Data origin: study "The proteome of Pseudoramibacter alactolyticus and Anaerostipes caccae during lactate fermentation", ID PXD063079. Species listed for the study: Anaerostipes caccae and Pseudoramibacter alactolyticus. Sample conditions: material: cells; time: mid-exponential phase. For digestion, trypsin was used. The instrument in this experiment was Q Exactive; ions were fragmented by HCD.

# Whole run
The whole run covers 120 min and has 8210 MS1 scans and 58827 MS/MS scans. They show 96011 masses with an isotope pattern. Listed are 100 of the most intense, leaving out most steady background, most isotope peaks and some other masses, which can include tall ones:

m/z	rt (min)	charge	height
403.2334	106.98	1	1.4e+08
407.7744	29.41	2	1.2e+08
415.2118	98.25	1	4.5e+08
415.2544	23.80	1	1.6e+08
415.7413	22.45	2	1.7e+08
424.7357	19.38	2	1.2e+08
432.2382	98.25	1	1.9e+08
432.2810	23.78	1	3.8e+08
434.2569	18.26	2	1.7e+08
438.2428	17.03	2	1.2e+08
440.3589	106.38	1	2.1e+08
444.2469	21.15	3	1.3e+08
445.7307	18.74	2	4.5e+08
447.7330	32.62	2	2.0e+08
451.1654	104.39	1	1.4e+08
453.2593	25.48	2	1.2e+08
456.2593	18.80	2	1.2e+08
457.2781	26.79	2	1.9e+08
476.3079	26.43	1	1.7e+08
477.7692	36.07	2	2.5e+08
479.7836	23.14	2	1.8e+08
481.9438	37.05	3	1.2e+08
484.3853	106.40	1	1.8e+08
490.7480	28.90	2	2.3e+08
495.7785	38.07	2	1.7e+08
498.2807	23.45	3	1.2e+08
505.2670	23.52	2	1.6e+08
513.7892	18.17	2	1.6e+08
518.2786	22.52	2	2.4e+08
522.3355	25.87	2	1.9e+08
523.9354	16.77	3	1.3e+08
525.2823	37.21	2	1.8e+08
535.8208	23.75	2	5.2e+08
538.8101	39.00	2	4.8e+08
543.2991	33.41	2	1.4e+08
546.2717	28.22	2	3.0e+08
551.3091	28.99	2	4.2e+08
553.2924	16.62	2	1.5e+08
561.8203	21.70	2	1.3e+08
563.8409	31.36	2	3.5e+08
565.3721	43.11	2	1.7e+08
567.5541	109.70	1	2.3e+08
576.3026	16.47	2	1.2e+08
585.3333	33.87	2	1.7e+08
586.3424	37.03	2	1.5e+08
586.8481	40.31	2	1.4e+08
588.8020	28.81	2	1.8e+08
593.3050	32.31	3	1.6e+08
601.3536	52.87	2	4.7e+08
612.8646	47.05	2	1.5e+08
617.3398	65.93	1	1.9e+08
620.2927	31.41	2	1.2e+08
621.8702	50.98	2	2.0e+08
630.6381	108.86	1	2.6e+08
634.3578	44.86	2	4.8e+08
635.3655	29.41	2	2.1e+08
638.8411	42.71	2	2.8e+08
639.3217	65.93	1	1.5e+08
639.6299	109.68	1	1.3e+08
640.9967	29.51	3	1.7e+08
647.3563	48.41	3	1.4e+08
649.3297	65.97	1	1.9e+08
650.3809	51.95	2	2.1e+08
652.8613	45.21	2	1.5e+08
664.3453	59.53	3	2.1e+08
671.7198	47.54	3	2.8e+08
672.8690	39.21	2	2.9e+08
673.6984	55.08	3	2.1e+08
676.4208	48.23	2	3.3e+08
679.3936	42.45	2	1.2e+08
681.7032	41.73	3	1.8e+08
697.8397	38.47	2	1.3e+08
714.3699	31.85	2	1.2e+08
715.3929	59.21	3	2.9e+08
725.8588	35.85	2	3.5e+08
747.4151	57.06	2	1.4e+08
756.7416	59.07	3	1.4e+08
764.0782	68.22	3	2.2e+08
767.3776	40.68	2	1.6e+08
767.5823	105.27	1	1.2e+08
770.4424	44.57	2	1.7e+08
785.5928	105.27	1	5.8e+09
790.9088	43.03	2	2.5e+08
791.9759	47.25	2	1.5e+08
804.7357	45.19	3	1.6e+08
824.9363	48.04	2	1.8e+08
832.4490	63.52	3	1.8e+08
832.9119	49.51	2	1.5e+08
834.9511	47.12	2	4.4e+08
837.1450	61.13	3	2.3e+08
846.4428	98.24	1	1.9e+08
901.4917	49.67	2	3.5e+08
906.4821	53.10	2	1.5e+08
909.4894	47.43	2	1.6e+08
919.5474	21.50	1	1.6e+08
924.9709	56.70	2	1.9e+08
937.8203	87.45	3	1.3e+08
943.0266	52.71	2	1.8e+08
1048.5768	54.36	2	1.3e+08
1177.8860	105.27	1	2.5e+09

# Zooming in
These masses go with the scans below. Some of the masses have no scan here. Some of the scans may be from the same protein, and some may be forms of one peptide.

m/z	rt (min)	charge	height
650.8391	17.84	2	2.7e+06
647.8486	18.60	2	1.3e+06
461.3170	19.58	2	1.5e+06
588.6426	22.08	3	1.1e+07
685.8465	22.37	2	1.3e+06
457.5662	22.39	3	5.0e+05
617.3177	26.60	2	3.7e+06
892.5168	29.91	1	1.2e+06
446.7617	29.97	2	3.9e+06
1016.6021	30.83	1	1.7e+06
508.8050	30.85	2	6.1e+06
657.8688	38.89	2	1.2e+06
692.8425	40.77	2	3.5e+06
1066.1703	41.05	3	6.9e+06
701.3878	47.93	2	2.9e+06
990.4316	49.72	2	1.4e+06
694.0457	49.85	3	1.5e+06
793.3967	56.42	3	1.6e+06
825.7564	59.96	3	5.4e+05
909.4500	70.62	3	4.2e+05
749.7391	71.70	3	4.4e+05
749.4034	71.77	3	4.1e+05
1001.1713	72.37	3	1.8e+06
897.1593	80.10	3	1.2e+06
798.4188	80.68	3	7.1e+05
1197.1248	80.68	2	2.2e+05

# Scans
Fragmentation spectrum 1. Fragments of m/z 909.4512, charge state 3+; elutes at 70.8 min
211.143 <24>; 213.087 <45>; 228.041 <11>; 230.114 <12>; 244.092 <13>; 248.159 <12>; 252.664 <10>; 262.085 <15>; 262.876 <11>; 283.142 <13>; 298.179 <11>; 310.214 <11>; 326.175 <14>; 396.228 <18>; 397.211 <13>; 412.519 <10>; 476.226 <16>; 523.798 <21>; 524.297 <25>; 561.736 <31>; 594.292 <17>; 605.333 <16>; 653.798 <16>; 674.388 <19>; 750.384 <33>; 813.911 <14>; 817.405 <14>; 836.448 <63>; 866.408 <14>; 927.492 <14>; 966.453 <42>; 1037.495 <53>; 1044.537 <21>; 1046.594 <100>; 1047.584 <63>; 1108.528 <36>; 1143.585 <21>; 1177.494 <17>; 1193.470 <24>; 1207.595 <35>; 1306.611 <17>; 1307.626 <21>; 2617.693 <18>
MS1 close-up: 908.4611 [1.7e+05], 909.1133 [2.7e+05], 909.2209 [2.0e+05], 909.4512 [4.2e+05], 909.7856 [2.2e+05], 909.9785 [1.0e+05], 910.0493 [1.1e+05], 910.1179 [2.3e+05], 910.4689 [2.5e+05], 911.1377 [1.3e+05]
Peak identities: b2 211.143, y4-18 476.226, b15(2+) 836.448, b9 1044.537, y21(2+) 1207.595, y23(2+) 1306.611
Match: LPTNFTRDVIMKAPSADIM[Oxidation]NSMTR isolated at M+1
Probability: 15%
Other possibilities: LPTNFTRDVIMKAPSADIM[Oxidation]N[Deamidated]SMTR [10%]; LPTNFTRDVIMKAPSADIMNSM[Oxidation]TR isolated at M+1 [5%]

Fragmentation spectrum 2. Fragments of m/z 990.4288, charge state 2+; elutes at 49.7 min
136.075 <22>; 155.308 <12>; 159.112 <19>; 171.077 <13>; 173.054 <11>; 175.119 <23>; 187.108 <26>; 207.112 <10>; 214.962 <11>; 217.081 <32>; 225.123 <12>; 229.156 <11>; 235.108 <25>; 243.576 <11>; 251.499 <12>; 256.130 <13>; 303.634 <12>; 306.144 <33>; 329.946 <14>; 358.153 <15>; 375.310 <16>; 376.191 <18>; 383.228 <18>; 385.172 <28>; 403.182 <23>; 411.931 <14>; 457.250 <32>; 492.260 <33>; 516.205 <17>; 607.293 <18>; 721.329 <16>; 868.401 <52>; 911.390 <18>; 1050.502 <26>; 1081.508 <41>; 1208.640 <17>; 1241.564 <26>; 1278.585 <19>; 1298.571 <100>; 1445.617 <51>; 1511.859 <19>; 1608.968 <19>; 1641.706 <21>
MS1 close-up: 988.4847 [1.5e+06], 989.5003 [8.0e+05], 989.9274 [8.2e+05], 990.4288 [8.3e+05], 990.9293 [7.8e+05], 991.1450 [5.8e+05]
Peak identities: a2 159.112, y1 175.119, b2 187.108, internal SE 217.081, b3-18 256.130, b4-18 385.172, b4 403.182, y4 492.260, y6 721.329, y7 868.401, y9 1081.508, y11 1298.571, y12 1445.617
Match: SVSEMFGC[Carbamidomethyl]NVFNDSVMR isolated at M+1
Probability: 99%
Other possibilities: none

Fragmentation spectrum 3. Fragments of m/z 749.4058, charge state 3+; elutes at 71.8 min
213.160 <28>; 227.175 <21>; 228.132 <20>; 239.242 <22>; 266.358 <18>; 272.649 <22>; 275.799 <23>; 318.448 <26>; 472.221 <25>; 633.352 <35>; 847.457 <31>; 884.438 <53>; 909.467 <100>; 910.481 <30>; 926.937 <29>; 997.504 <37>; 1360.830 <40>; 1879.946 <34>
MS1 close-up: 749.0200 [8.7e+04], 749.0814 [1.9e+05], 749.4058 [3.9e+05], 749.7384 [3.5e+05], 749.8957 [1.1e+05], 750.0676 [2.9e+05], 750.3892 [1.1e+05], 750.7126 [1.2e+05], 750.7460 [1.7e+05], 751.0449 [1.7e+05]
Peak identities: b2 213.160, y6 633.352, b9 884.438, y8 909.467, b10 997.504
Match: VLEIDGDAALVQLFETSQGLK
Probability: 90%
Other possibilities: none

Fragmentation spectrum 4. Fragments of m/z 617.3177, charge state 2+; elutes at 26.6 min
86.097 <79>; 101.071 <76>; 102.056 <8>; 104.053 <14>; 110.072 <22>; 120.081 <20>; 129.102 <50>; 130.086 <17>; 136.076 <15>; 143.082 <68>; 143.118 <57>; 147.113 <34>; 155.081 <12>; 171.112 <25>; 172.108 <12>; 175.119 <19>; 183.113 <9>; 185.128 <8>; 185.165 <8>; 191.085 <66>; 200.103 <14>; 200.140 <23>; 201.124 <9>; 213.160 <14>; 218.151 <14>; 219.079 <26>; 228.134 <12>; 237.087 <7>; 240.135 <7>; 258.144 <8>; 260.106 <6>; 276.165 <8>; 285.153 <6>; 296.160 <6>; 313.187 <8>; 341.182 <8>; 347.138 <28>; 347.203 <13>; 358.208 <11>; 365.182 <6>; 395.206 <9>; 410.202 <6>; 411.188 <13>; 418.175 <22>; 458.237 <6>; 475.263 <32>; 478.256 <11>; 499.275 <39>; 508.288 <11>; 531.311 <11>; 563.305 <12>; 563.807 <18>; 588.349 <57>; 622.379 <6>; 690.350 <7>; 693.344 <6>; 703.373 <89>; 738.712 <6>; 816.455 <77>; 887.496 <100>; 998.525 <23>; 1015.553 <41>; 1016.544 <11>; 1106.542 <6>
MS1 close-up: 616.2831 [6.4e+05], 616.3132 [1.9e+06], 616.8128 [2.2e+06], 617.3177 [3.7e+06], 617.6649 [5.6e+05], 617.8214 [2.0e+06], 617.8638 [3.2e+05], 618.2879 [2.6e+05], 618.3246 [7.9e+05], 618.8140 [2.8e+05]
Peak identities: immonium L/I 86.097, immonium Q 101.071, immonium M 104.053, internal QA-28 172.108, y1 175.119, internal AL 185.128, a2 191.085, internal QA 200.103, b2 219.079, internal MQ 260.106, y2 276.165, internal QAL 313.187, b3 347.138, y3 347.203, b4 418.175, y4-17 458.237, y4 475.263, y9-18(2+) 499.275, y5 588.349, y6 703.373, y7 816.455, y8 887.496, y9-17 998.525, y9 1015.553
Match: SMQALDIQATR
Probability: 99%
Other possibilities: none

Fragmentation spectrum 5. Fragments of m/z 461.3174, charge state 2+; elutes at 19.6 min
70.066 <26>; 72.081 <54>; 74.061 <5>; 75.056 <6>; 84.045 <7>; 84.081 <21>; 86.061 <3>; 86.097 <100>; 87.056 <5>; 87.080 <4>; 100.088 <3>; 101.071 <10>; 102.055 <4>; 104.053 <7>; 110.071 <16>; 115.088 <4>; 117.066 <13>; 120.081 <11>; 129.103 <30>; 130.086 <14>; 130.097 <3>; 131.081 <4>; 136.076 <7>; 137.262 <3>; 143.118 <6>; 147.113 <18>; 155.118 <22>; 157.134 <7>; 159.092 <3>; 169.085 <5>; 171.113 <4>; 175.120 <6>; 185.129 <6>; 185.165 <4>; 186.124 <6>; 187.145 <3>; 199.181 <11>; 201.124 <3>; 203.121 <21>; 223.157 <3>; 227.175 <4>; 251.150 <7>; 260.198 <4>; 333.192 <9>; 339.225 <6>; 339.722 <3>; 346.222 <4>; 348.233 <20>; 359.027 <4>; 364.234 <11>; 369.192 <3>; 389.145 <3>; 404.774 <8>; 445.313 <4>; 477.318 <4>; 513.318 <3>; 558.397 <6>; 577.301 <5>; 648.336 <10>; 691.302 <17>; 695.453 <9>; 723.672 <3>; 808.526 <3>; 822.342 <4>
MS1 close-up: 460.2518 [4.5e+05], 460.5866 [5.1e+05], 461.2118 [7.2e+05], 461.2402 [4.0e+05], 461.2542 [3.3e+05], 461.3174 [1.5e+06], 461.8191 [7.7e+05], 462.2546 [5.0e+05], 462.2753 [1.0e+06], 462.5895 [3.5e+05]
Peak identities: immonium K-17 84.081, immonium L/I 86.097, immonium H 110.071, y1-18 129.103, y1-17 130.086, y1 147.113, a2 199.181, b2 227.175, y6-17(2+) 339.722, b3-18 346.222, y6(2+) 348.233, b3 364.234, y7(2+) 404.774, y4 445.313, b4 477.318, y5 558.397, y6 695.453
Match: LLHLLGKK
Probability: 98%
Other possibilities: none

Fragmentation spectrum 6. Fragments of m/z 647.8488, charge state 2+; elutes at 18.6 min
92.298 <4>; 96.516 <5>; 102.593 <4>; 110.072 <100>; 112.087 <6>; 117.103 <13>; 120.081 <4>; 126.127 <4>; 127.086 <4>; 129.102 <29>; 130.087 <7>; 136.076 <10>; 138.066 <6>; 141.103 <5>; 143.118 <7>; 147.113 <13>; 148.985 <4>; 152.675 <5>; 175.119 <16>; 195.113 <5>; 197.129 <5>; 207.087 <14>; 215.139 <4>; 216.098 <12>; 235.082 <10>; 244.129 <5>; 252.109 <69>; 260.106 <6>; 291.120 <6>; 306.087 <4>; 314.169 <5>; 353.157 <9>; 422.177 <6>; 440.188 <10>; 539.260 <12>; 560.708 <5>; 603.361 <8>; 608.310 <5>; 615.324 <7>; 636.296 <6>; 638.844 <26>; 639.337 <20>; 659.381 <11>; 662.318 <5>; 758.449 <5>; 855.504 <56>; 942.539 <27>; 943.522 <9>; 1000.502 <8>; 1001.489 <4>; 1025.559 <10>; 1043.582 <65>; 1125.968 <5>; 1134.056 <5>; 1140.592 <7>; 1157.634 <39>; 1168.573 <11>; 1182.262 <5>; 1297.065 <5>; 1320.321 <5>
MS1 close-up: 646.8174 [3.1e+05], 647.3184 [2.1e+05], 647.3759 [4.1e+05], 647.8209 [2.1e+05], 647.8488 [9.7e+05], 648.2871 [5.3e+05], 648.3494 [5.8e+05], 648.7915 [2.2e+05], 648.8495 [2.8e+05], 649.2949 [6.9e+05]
Peak identities: immonium H 110.072, immonium R-17 112.087, y1 175.119, internal PV 197.129, internal NT 216.098, b2-17 235.082, internal ATA 244.129, b2 252.109, b3 353.157, b4-18 422.177, b4 440.188, precursor-18(2+) 638.844, precursor-17(2+) 639.337, y7 659.381, y8 758.449, y9 855.504, y10 942.539, y11 1043.582, y12-17 1140.592, y12 1157.634
Match: HNTSPVATAALGR
Probability: 99%
Other possibilities: none

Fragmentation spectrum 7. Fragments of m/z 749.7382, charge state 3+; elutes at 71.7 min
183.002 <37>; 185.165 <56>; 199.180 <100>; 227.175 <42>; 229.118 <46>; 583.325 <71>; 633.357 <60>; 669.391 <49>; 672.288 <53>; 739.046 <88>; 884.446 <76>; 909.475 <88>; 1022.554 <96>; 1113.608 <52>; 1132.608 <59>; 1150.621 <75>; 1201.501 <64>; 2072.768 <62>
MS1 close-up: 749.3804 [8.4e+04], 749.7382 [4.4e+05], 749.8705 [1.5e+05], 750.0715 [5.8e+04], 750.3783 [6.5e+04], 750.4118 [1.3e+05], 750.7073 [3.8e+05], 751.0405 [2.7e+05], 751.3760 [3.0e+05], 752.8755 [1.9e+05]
Peak identities: a2 185.165, internal ID 229.118, y6 633.357, b9 884.446, y8 909.475, y9 1022.554, y10-18 1132.608, y10 1150.621
Match: VLEIDGDAALVQLFETSQGLK isolated at M+1
Probability: 90%
Other possibilities: none

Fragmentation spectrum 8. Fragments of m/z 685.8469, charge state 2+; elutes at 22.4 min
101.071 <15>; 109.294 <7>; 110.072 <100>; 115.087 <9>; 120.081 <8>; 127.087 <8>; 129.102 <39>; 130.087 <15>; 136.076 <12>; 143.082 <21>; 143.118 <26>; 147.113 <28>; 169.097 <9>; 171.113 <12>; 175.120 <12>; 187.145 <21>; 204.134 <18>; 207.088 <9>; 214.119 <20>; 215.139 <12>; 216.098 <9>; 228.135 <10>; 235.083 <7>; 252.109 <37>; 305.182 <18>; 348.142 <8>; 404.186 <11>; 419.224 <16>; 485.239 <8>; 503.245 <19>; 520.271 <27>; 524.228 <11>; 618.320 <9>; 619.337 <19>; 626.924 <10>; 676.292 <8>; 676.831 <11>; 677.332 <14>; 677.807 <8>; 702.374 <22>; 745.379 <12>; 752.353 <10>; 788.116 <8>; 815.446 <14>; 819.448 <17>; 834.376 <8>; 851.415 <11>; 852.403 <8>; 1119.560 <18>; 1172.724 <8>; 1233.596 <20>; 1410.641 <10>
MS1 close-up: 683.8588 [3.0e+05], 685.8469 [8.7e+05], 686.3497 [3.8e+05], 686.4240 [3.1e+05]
Peak identities: immonium H 110.072, y1-18 129.102, y1-17 130.087, y1 147.113, y2 204.134, internal TN 216.098, b2-17 235.083, b2 252.109, y3 305.182, b3-18 348.142, y4 419.224, y5-17 503.245, y5 520.271, y6 619.337, precursor-18(2+) 676.831, precursor-17(2+) 677.332, b6 752.353, y8 819.448, b7-17 834.376, b7 851.415, y10 1119.560
Match: HNNWSIVTNTGK
Probability: 99%
Other possibilities: none

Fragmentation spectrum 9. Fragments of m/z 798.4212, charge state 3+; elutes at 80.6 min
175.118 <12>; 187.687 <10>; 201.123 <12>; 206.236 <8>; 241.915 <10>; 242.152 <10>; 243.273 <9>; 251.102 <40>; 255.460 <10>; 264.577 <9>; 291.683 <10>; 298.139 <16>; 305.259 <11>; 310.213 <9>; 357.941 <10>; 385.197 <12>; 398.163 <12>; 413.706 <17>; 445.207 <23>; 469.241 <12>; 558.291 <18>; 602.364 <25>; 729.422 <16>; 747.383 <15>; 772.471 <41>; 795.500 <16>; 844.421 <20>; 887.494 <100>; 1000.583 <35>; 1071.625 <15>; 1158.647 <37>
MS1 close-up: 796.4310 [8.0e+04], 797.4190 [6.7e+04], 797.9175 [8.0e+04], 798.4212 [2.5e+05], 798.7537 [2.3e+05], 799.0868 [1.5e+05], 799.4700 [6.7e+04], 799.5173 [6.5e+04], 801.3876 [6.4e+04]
Peak identities: y1 175.118, internal IS 201.123, internal IQ 242.152, a2 251.102, internal PAE 298.139, internal PAEF 445.207, internal PAEFI 558.291, y5 602.364, y7 772.471, y8 887.494, y9 1000.583, y10 1071.625, y11 1158.647
Match: DYPAEFIQTGISAIDGLNTLVR
Probability: 90%
Other possibilities: none

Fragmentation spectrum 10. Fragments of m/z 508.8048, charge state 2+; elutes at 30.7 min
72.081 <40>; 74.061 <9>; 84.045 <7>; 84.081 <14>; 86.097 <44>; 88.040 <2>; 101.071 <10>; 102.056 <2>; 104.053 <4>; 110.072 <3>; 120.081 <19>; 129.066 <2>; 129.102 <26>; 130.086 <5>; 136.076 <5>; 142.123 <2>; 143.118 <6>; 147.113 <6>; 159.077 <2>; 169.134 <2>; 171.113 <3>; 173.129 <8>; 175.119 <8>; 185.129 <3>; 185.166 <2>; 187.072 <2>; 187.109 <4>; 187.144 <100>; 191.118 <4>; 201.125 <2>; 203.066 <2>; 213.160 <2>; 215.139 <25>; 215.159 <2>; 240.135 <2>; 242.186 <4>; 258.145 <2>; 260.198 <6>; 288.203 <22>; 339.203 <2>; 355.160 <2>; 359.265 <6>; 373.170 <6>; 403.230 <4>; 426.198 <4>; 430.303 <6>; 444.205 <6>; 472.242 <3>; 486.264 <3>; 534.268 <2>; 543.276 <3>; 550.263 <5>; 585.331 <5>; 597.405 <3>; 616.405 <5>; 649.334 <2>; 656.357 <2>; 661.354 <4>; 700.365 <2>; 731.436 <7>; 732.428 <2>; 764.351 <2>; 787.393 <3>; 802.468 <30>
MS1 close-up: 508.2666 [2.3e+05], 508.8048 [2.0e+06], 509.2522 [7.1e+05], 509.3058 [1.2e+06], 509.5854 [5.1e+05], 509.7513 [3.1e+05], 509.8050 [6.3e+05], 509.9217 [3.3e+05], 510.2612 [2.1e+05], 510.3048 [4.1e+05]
Peak identities: immonium V 72.081, a1 74.061, immonium K-17 84.081, immonium L/I 86.097, immonium D 88.040, y1-18 129.102, y1-17 130.086, internal VA-28 143.118, y1 147.113, internal AD-28 159.077, internal VA 171.113, internal LA 185.129, internal VL-28 185.166, internal AD 187.072, internal SV 187.109, a2 187.144, internal DS 203.066, internal VL 213.160, b2 215.139, internal SVA-18 240.135, y2-18 242.186, internal SVA 258.145, y2 260.198, y3 359.265, internal ADSV 373.170, y4 430.303, y6 616.405, y7 731.436, y8 802.468
Match: TLADSVAVLK
Probability: 99%
Other possibilities: none

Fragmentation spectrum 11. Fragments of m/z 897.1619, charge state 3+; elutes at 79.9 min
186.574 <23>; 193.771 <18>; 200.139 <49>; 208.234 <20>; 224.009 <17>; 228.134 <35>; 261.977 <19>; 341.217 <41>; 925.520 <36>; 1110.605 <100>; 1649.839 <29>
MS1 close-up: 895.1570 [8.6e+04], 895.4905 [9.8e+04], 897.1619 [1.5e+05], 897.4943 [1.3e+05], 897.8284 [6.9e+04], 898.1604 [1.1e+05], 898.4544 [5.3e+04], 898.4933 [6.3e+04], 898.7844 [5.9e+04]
Peak identities: a2 200.139, b2 228.134, b3 341.217, y16(2+) 925.520, y20(2+) 1110.605
Match: NLLEPGDTPHDNQQFLLILSAIIK
Probability: 60%
Other possibilities: none

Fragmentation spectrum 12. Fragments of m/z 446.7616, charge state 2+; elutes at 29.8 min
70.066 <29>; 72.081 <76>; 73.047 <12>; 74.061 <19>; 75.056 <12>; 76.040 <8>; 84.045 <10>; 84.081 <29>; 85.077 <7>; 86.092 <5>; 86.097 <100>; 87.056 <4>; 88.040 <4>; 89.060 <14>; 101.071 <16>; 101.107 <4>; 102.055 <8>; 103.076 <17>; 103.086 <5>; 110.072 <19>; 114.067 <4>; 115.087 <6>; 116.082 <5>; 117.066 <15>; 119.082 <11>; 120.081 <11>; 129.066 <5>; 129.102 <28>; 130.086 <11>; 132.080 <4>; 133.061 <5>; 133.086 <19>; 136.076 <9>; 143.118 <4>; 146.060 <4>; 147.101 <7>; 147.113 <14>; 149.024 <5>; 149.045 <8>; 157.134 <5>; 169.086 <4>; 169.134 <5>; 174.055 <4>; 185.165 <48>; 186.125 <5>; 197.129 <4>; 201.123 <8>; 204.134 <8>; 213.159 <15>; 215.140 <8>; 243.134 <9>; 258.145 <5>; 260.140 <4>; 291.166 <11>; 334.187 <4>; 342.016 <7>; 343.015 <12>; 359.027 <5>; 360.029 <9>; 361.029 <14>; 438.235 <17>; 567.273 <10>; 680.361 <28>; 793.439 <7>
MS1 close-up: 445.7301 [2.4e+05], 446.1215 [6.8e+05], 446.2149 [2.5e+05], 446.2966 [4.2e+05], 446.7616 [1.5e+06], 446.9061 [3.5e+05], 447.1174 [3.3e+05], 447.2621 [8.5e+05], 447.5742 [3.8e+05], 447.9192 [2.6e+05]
Peak identities: immonium V 72.081, immonium E-18 84.045, immonium K-17 84.081, immonium L/I 86.097, immonium K 101.107, immonium E 102.055, immonium F 120.081, y1-18 129.102, y1-17 130.086, y1 147.113, a2 185.165, y2-18 186.125, y2 204.134, b2 213.159, internal LE-28 215.140, internal LE 243.134, y3 291.166, y4 438.235, y5 567.273, y6 680.361, y7 793.439
Match: VLLEFSGK
Probability: 99%
Other possibilities: none

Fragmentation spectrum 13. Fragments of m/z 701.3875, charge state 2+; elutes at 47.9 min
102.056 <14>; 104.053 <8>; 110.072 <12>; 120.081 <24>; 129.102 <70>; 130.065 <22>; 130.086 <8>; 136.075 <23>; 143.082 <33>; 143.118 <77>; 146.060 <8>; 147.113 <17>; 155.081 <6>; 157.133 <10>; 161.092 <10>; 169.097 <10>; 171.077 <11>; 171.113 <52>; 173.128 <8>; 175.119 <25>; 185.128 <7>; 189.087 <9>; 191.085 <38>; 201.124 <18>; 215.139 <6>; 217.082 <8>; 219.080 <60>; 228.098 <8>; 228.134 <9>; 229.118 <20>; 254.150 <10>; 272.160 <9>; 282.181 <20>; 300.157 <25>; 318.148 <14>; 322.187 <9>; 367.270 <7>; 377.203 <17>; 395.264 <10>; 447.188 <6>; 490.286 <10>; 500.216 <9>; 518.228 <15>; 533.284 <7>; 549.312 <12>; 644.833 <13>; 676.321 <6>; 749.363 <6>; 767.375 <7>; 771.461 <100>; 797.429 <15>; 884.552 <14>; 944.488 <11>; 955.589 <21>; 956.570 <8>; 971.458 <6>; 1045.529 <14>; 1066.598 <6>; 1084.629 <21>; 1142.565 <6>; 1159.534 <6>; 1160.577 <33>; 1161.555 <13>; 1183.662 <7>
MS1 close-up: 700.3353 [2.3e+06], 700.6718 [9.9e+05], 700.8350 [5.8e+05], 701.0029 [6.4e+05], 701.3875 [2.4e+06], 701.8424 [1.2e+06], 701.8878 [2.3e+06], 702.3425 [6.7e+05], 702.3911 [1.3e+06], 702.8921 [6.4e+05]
Peak identities: immonium E 102.056, immonium M 104.053, y1-18 129.102, y1-17 130.086, y1 147.113, a2 191.085, b2 219.080, internal AIP 282.181, internal VEA 300.157, b3 318.148, y3 377.203, internal IPAL 395.264, b4 447.188, y4 490.286, b5-18 500.216, b5 518.228, y7 771.461, y8 884.552, y9 955.589, y10 1084.629
Match: SMVEAIPALITEK
Probability: 99%
Other possibilities: none

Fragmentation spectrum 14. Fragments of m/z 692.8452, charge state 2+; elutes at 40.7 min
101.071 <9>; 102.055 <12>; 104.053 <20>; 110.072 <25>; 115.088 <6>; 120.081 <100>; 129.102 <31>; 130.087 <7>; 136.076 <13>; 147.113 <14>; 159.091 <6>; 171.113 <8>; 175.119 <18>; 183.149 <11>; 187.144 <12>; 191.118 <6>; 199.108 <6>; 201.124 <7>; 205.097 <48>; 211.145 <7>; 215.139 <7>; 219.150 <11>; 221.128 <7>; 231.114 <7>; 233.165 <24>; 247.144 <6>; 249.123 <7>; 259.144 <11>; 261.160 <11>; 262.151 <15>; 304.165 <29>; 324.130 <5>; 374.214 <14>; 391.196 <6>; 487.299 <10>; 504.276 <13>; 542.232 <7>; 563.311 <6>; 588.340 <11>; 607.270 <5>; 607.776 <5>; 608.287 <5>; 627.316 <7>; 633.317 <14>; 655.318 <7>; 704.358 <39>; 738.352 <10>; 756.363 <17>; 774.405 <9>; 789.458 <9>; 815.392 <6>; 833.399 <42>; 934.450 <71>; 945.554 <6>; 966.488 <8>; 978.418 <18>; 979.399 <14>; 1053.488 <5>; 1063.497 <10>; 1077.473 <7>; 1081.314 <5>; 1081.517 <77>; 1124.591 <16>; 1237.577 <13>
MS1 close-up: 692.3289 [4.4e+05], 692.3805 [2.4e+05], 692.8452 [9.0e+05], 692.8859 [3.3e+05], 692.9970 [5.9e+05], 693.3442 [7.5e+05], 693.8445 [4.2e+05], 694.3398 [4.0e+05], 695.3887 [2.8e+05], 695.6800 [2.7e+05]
Peak identities: immonium E 102.055, immonium F 120.081, y1 175.119, b2 205.097, internal VF-28 219.150, internal FT-28 221.128, internal FT-18 231.114, internal VF 247.144, internal FT 249.123, y2 262.151, b3 304.165, y3 391.196, y4 504.276, y5 633.317, y6 704.358, y7-18 815.392, y7 833.399, y8 934.450, y9-18 1063.497, y9 1081.517
Match: FGVFTEAELESR
Probability: 99%
Other possibilities: none

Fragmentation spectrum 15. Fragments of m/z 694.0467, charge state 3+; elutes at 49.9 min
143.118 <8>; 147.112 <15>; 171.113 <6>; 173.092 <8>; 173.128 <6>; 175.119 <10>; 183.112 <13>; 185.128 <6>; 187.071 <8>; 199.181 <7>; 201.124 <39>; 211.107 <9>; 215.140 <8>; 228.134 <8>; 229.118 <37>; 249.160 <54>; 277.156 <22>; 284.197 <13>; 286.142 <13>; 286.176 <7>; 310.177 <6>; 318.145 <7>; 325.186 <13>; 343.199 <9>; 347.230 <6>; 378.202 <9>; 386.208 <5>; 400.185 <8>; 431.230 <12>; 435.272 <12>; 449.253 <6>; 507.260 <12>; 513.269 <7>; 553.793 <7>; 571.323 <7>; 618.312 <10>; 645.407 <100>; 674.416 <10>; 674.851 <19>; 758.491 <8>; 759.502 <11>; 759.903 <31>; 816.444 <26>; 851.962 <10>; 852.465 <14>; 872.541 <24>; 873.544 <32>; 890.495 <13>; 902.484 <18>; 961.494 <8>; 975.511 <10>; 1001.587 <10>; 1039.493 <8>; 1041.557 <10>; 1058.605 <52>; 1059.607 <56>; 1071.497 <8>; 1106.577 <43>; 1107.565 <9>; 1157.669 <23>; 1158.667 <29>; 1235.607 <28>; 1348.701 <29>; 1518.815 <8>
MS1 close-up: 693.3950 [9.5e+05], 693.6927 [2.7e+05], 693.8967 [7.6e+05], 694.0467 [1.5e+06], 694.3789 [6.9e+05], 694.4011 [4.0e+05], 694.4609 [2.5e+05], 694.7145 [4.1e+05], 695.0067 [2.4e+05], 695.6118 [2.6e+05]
Peak identities: y1 147.112, a2 249.160, b2 277.156, internal IGI 284.197, internal TAI 286.176, internal TAIG 343.199, y3 347.230, b3 378.202, b4-18 431.230, y10(2+) 553.793, y11(2+) 618.312, y6 674.416, y12(2+) 674.851, y14(2+) 759.903, y15(2+) 816.444, y16(2+) 851.962, y16(2+) isotope 852.465, y8 890.495, y17(2+) 902.484, y18-17(2+) 975.511, y10 1106.577, y11 1235.607, y12 1348.701, y14 1518.815
Match: LYTAIGILESETDKAQSIK
Probability: 99%
Other possibilities: none
Probable co-eluting peptide: EVVGENIPIFLR, charge 2, m/z 693.39; its peaks: y1 175.119, b2 229.118, y3 435.272, y5 645.407, y6 758.491, y9 1058.605, y10 1157.669

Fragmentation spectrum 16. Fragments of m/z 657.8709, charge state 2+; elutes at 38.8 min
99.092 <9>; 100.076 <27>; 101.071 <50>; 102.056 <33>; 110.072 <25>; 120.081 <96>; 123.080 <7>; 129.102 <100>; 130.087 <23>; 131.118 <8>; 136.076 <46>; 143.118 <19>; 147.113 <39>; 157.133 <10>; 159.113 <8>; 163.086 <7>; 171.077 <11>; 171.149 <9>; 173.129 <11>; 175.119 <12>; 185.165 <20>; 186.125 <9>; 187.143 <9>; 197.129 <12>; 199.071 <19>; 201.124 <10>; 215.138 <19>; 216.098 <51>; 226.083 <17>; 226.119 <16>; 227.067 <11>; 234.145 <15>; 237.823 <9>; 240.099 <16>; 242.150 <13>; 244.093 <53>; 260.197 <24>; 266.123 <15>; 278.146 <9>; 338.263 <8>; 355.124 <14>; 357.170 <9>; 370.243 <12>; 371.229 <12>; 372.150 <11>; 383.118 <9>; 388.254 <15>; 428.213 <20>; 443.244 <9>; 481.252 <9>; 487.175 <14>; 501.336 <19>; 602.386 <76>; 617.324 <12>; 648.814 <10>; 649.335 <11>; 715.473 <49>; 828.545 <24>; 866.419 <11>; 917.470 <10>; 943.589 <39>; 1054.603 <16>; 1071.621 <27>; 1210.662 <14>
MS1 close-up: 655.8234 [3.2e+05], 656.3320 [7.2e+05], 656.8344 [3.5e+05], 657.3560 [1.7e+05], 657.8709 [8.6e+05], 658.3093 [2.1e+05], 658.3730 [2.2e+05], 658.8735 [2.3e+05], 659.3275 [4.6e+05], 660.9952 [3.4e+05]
Peak identities: immonium Q 101.071, immonium E 102.056, y1-18 129.102, y1-17 130.087, y1 147.113, a2 216.098, b2-18 226.083, b2-17 227.067, b2 244.093, y2 260.197, b3-17 355.124, y3-18 370.243, y3-17 371.229, b3 372.150, y3 388.254, b4 487.175, y4 501.336, y5 602.386, y6 715.473, y7 828.545, y8 943.589, y9-17 1054.603, y9 1071.621
Match: NEQDLITLQIK
Probability: 99%
Other possibilities: none

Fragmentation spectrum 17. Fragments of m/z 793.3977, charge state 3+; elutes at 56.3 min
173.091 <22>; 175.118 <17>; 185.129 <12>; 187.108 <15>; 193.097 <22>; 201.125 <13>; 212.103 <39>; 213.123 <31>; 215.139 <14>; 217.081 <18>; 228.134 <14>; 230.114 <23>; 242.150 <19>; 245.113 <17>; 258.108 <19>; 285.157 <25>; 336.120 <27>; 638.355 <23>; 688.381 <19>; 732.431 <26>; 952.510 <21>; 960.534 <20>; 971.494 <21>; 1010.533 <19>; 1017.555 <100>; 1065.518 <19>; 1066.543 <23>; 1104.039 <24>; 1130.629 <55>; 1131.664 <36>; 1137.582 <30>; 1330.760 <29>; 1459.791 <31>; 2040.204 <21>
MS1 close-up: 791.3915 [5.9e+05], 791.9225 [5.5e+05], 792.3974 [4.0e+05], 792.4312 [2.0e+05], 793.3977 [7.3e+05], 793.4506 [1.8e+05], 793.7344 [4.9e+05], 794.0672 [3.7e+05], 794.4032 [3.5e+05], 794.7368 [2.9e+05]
Peak identities: b2 173.091, b3-18 212.103, internal IT 215.139, internal DT 217.081, internal VQ 228.134, b3 230.114, internal QE 258.108, y6 732.431, y8 960.534, y9 1017.555, y19-17(2+) 1066.543, y10 1130.629, y12 1330.760, y13 1459.791
Match: ATGMDTDVQESLLGDITENLKK
Probability: 90%
Other possibilities: none

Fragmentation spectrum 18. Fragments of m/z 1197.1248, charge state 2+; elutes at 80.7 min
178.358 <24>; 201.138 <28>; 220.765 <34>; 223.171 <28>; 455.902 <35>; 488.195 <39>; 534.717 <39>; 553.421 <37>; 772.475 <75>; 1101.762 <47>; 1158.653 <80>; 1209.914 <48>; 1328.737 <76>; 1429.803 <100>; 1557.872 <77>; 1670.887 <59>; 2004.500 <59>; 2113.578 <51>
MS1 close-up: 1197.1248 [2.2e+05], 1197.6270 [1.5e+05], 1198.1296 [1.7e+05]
Peak identities: y7 772.475, y11 1158.653, y13 1328.737, y14 1429.803, y15 1557.872
Match: DYPAEFIQTGISAIDGLNTLVR
Probability: 60%
Other possibilities: none

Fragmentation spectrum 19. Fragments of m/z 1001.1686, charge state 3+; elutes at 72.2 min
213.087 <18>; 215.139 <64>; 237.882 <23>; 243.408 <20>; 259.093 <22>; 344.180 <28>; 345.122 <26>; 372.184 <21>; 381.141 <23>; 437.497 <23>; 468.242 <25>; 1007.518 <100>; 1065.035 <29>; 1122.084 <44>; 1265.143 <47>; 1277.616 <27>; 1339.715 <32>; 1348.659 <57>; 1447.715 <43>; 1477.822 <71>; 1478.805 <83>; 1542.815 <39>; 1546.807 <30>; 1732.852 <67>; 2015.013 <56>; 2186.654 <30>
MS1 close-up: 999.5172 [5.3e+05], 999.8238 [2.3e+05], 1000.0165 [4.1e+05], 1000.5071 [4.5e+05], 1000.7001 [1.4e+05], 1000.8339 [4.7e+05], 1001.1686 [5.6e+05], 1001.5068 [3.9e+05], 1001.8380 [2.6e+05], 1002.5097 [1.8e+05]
Peak identities: internal N[Deamidated]P 213.087, b2 215.139, internal EE 259.093, b3 344.180, internal PAIAD 468.242, y18(2+) 1007.518, y19(2+) 1065.035, y23(2+) 1265.143, y10 1277.616, y11 1348.659, y12 1447.715, y13 1546.807, y15 1732.852
Match: TIEEGTELN[Deamidated]PAIADVVANEMKEWALEK
Probability: 75%
Other possibilities: TIEEGTELNPAIADVVANEMKEWALEK isolated at M+1 [15%]

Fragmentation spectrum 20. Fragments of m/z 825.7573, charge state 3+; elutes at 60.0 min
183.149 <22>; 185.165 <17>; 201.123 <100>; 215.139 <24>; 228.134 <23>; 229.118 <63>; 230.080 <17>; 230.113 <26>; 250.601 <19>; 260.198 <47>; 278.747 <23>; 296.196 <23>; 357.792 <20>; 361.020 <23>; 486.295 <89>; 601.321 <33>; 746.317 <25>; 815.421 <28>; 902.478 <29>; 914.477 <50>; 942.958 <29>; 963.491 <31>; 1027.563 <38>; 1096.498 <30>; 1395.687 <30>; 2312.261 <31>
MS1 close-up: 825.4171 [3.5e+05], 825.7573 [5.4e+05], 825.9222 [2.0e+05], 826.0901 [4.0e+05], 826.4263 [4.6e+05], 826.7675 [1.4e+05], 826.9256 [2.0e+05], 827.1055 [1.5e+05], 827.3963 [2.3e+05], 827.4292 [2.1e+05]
Peak identities: none
Match: none found

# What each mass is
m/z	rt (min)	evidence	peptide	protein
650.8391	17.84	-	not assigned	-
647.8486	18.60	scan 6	HNTSPVATAALGR	hslO
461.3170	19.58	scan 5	LLHLLGKK	glnA
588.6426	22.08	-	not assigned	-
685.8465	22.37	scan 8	HNNWSIVTNTGK	glnA
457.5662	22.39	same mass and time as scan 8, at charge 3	HNNWSIVTNTGK	glnA
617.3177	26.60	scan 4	SMQALDIQATR	glnA
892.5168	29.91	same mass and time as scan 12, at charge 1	VLLEFSGK	glnA
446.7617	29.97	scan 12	VLLEFSGK	glnA
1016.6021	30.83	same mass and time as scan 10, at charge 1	TLADSVAVLK	glnA
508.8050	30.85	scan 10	TLADSVAVLK	glnA
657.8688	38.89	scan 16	NEQDLITLQIK	hslO
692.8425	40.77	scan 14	FGVFTEAELESR	glnA
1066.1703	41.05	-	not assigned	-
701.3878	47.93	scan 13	SMVEAIPALITEK	glnA
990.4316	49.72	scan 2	SVSEMFGC[Carbamidomethyl]NVFNDSVMR isolated at M+1	glnA
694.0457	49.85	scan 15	LYTAIGILESETDKAQSIK	glnA
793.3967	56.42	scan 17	ATGMDTDVQESLLGDITENLKK	glnA
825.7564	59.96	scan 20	not assigned	-
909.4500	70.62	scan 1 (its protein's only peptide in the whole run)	LPTNFTRDVIMKAPSADIM[Oxidation]NSMTR isolated at M+1 (only a guess)	Citrate synthase (E6MEW9), if the peptide is right (rests on one peptide)
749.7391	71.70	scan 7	VLEIDGDAALVQLFETSQGLK isolated at M+1	atpB
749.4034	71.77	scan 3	VLEIDGDAALVQLFETSQGLK	atpB
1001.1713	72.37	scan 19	TIEEGTELN[Deamidated]PAIADVVANEMKEWALEK (uncertain)	glnA
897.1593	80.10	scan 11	NLLEPGDTPHDNQQFLLILSAIIK (uncertain)	glnA, if the peptide is right
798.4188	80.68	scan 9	DYPAEFIQTGISAIDGLNTLVR	atpB
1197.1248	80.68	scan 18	DYPAEFIQTGISAIDGLNTLVR (uncertain)	atpB, if the peptide is right

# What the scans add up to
- Scans 2, 4, 5, 8, 10, 12, 13, 14, 15, 17 and 19: 11 peptides of Glutamate--ammonia ligase, catalytic domain protein (glnA, B0MIV8, Anaerostipes caccae). These scans cover residues 6-22, 36-62, 94-101, 170-188, 327-338, 540-552, 560-571 and 608-658 of its 706 residues. Scan 11 may belong here too.
- Scans 3, 7 and 9: 2 peptides of V-type ATP synthase beta chain (atpB, E6MFQ1, Pseudoramibacter alactolyticus). These scans cover residues 44-64 and 122-143 of its 464 residues. Scan 18 may belong here too.
- Scans 6 and 16: 2 peptides of 33 kDa chaperonin (hslO, B0MIZ7, Anaerostipes caccae). These scans cover residues 33-45 and 59-69 of its 295 residues.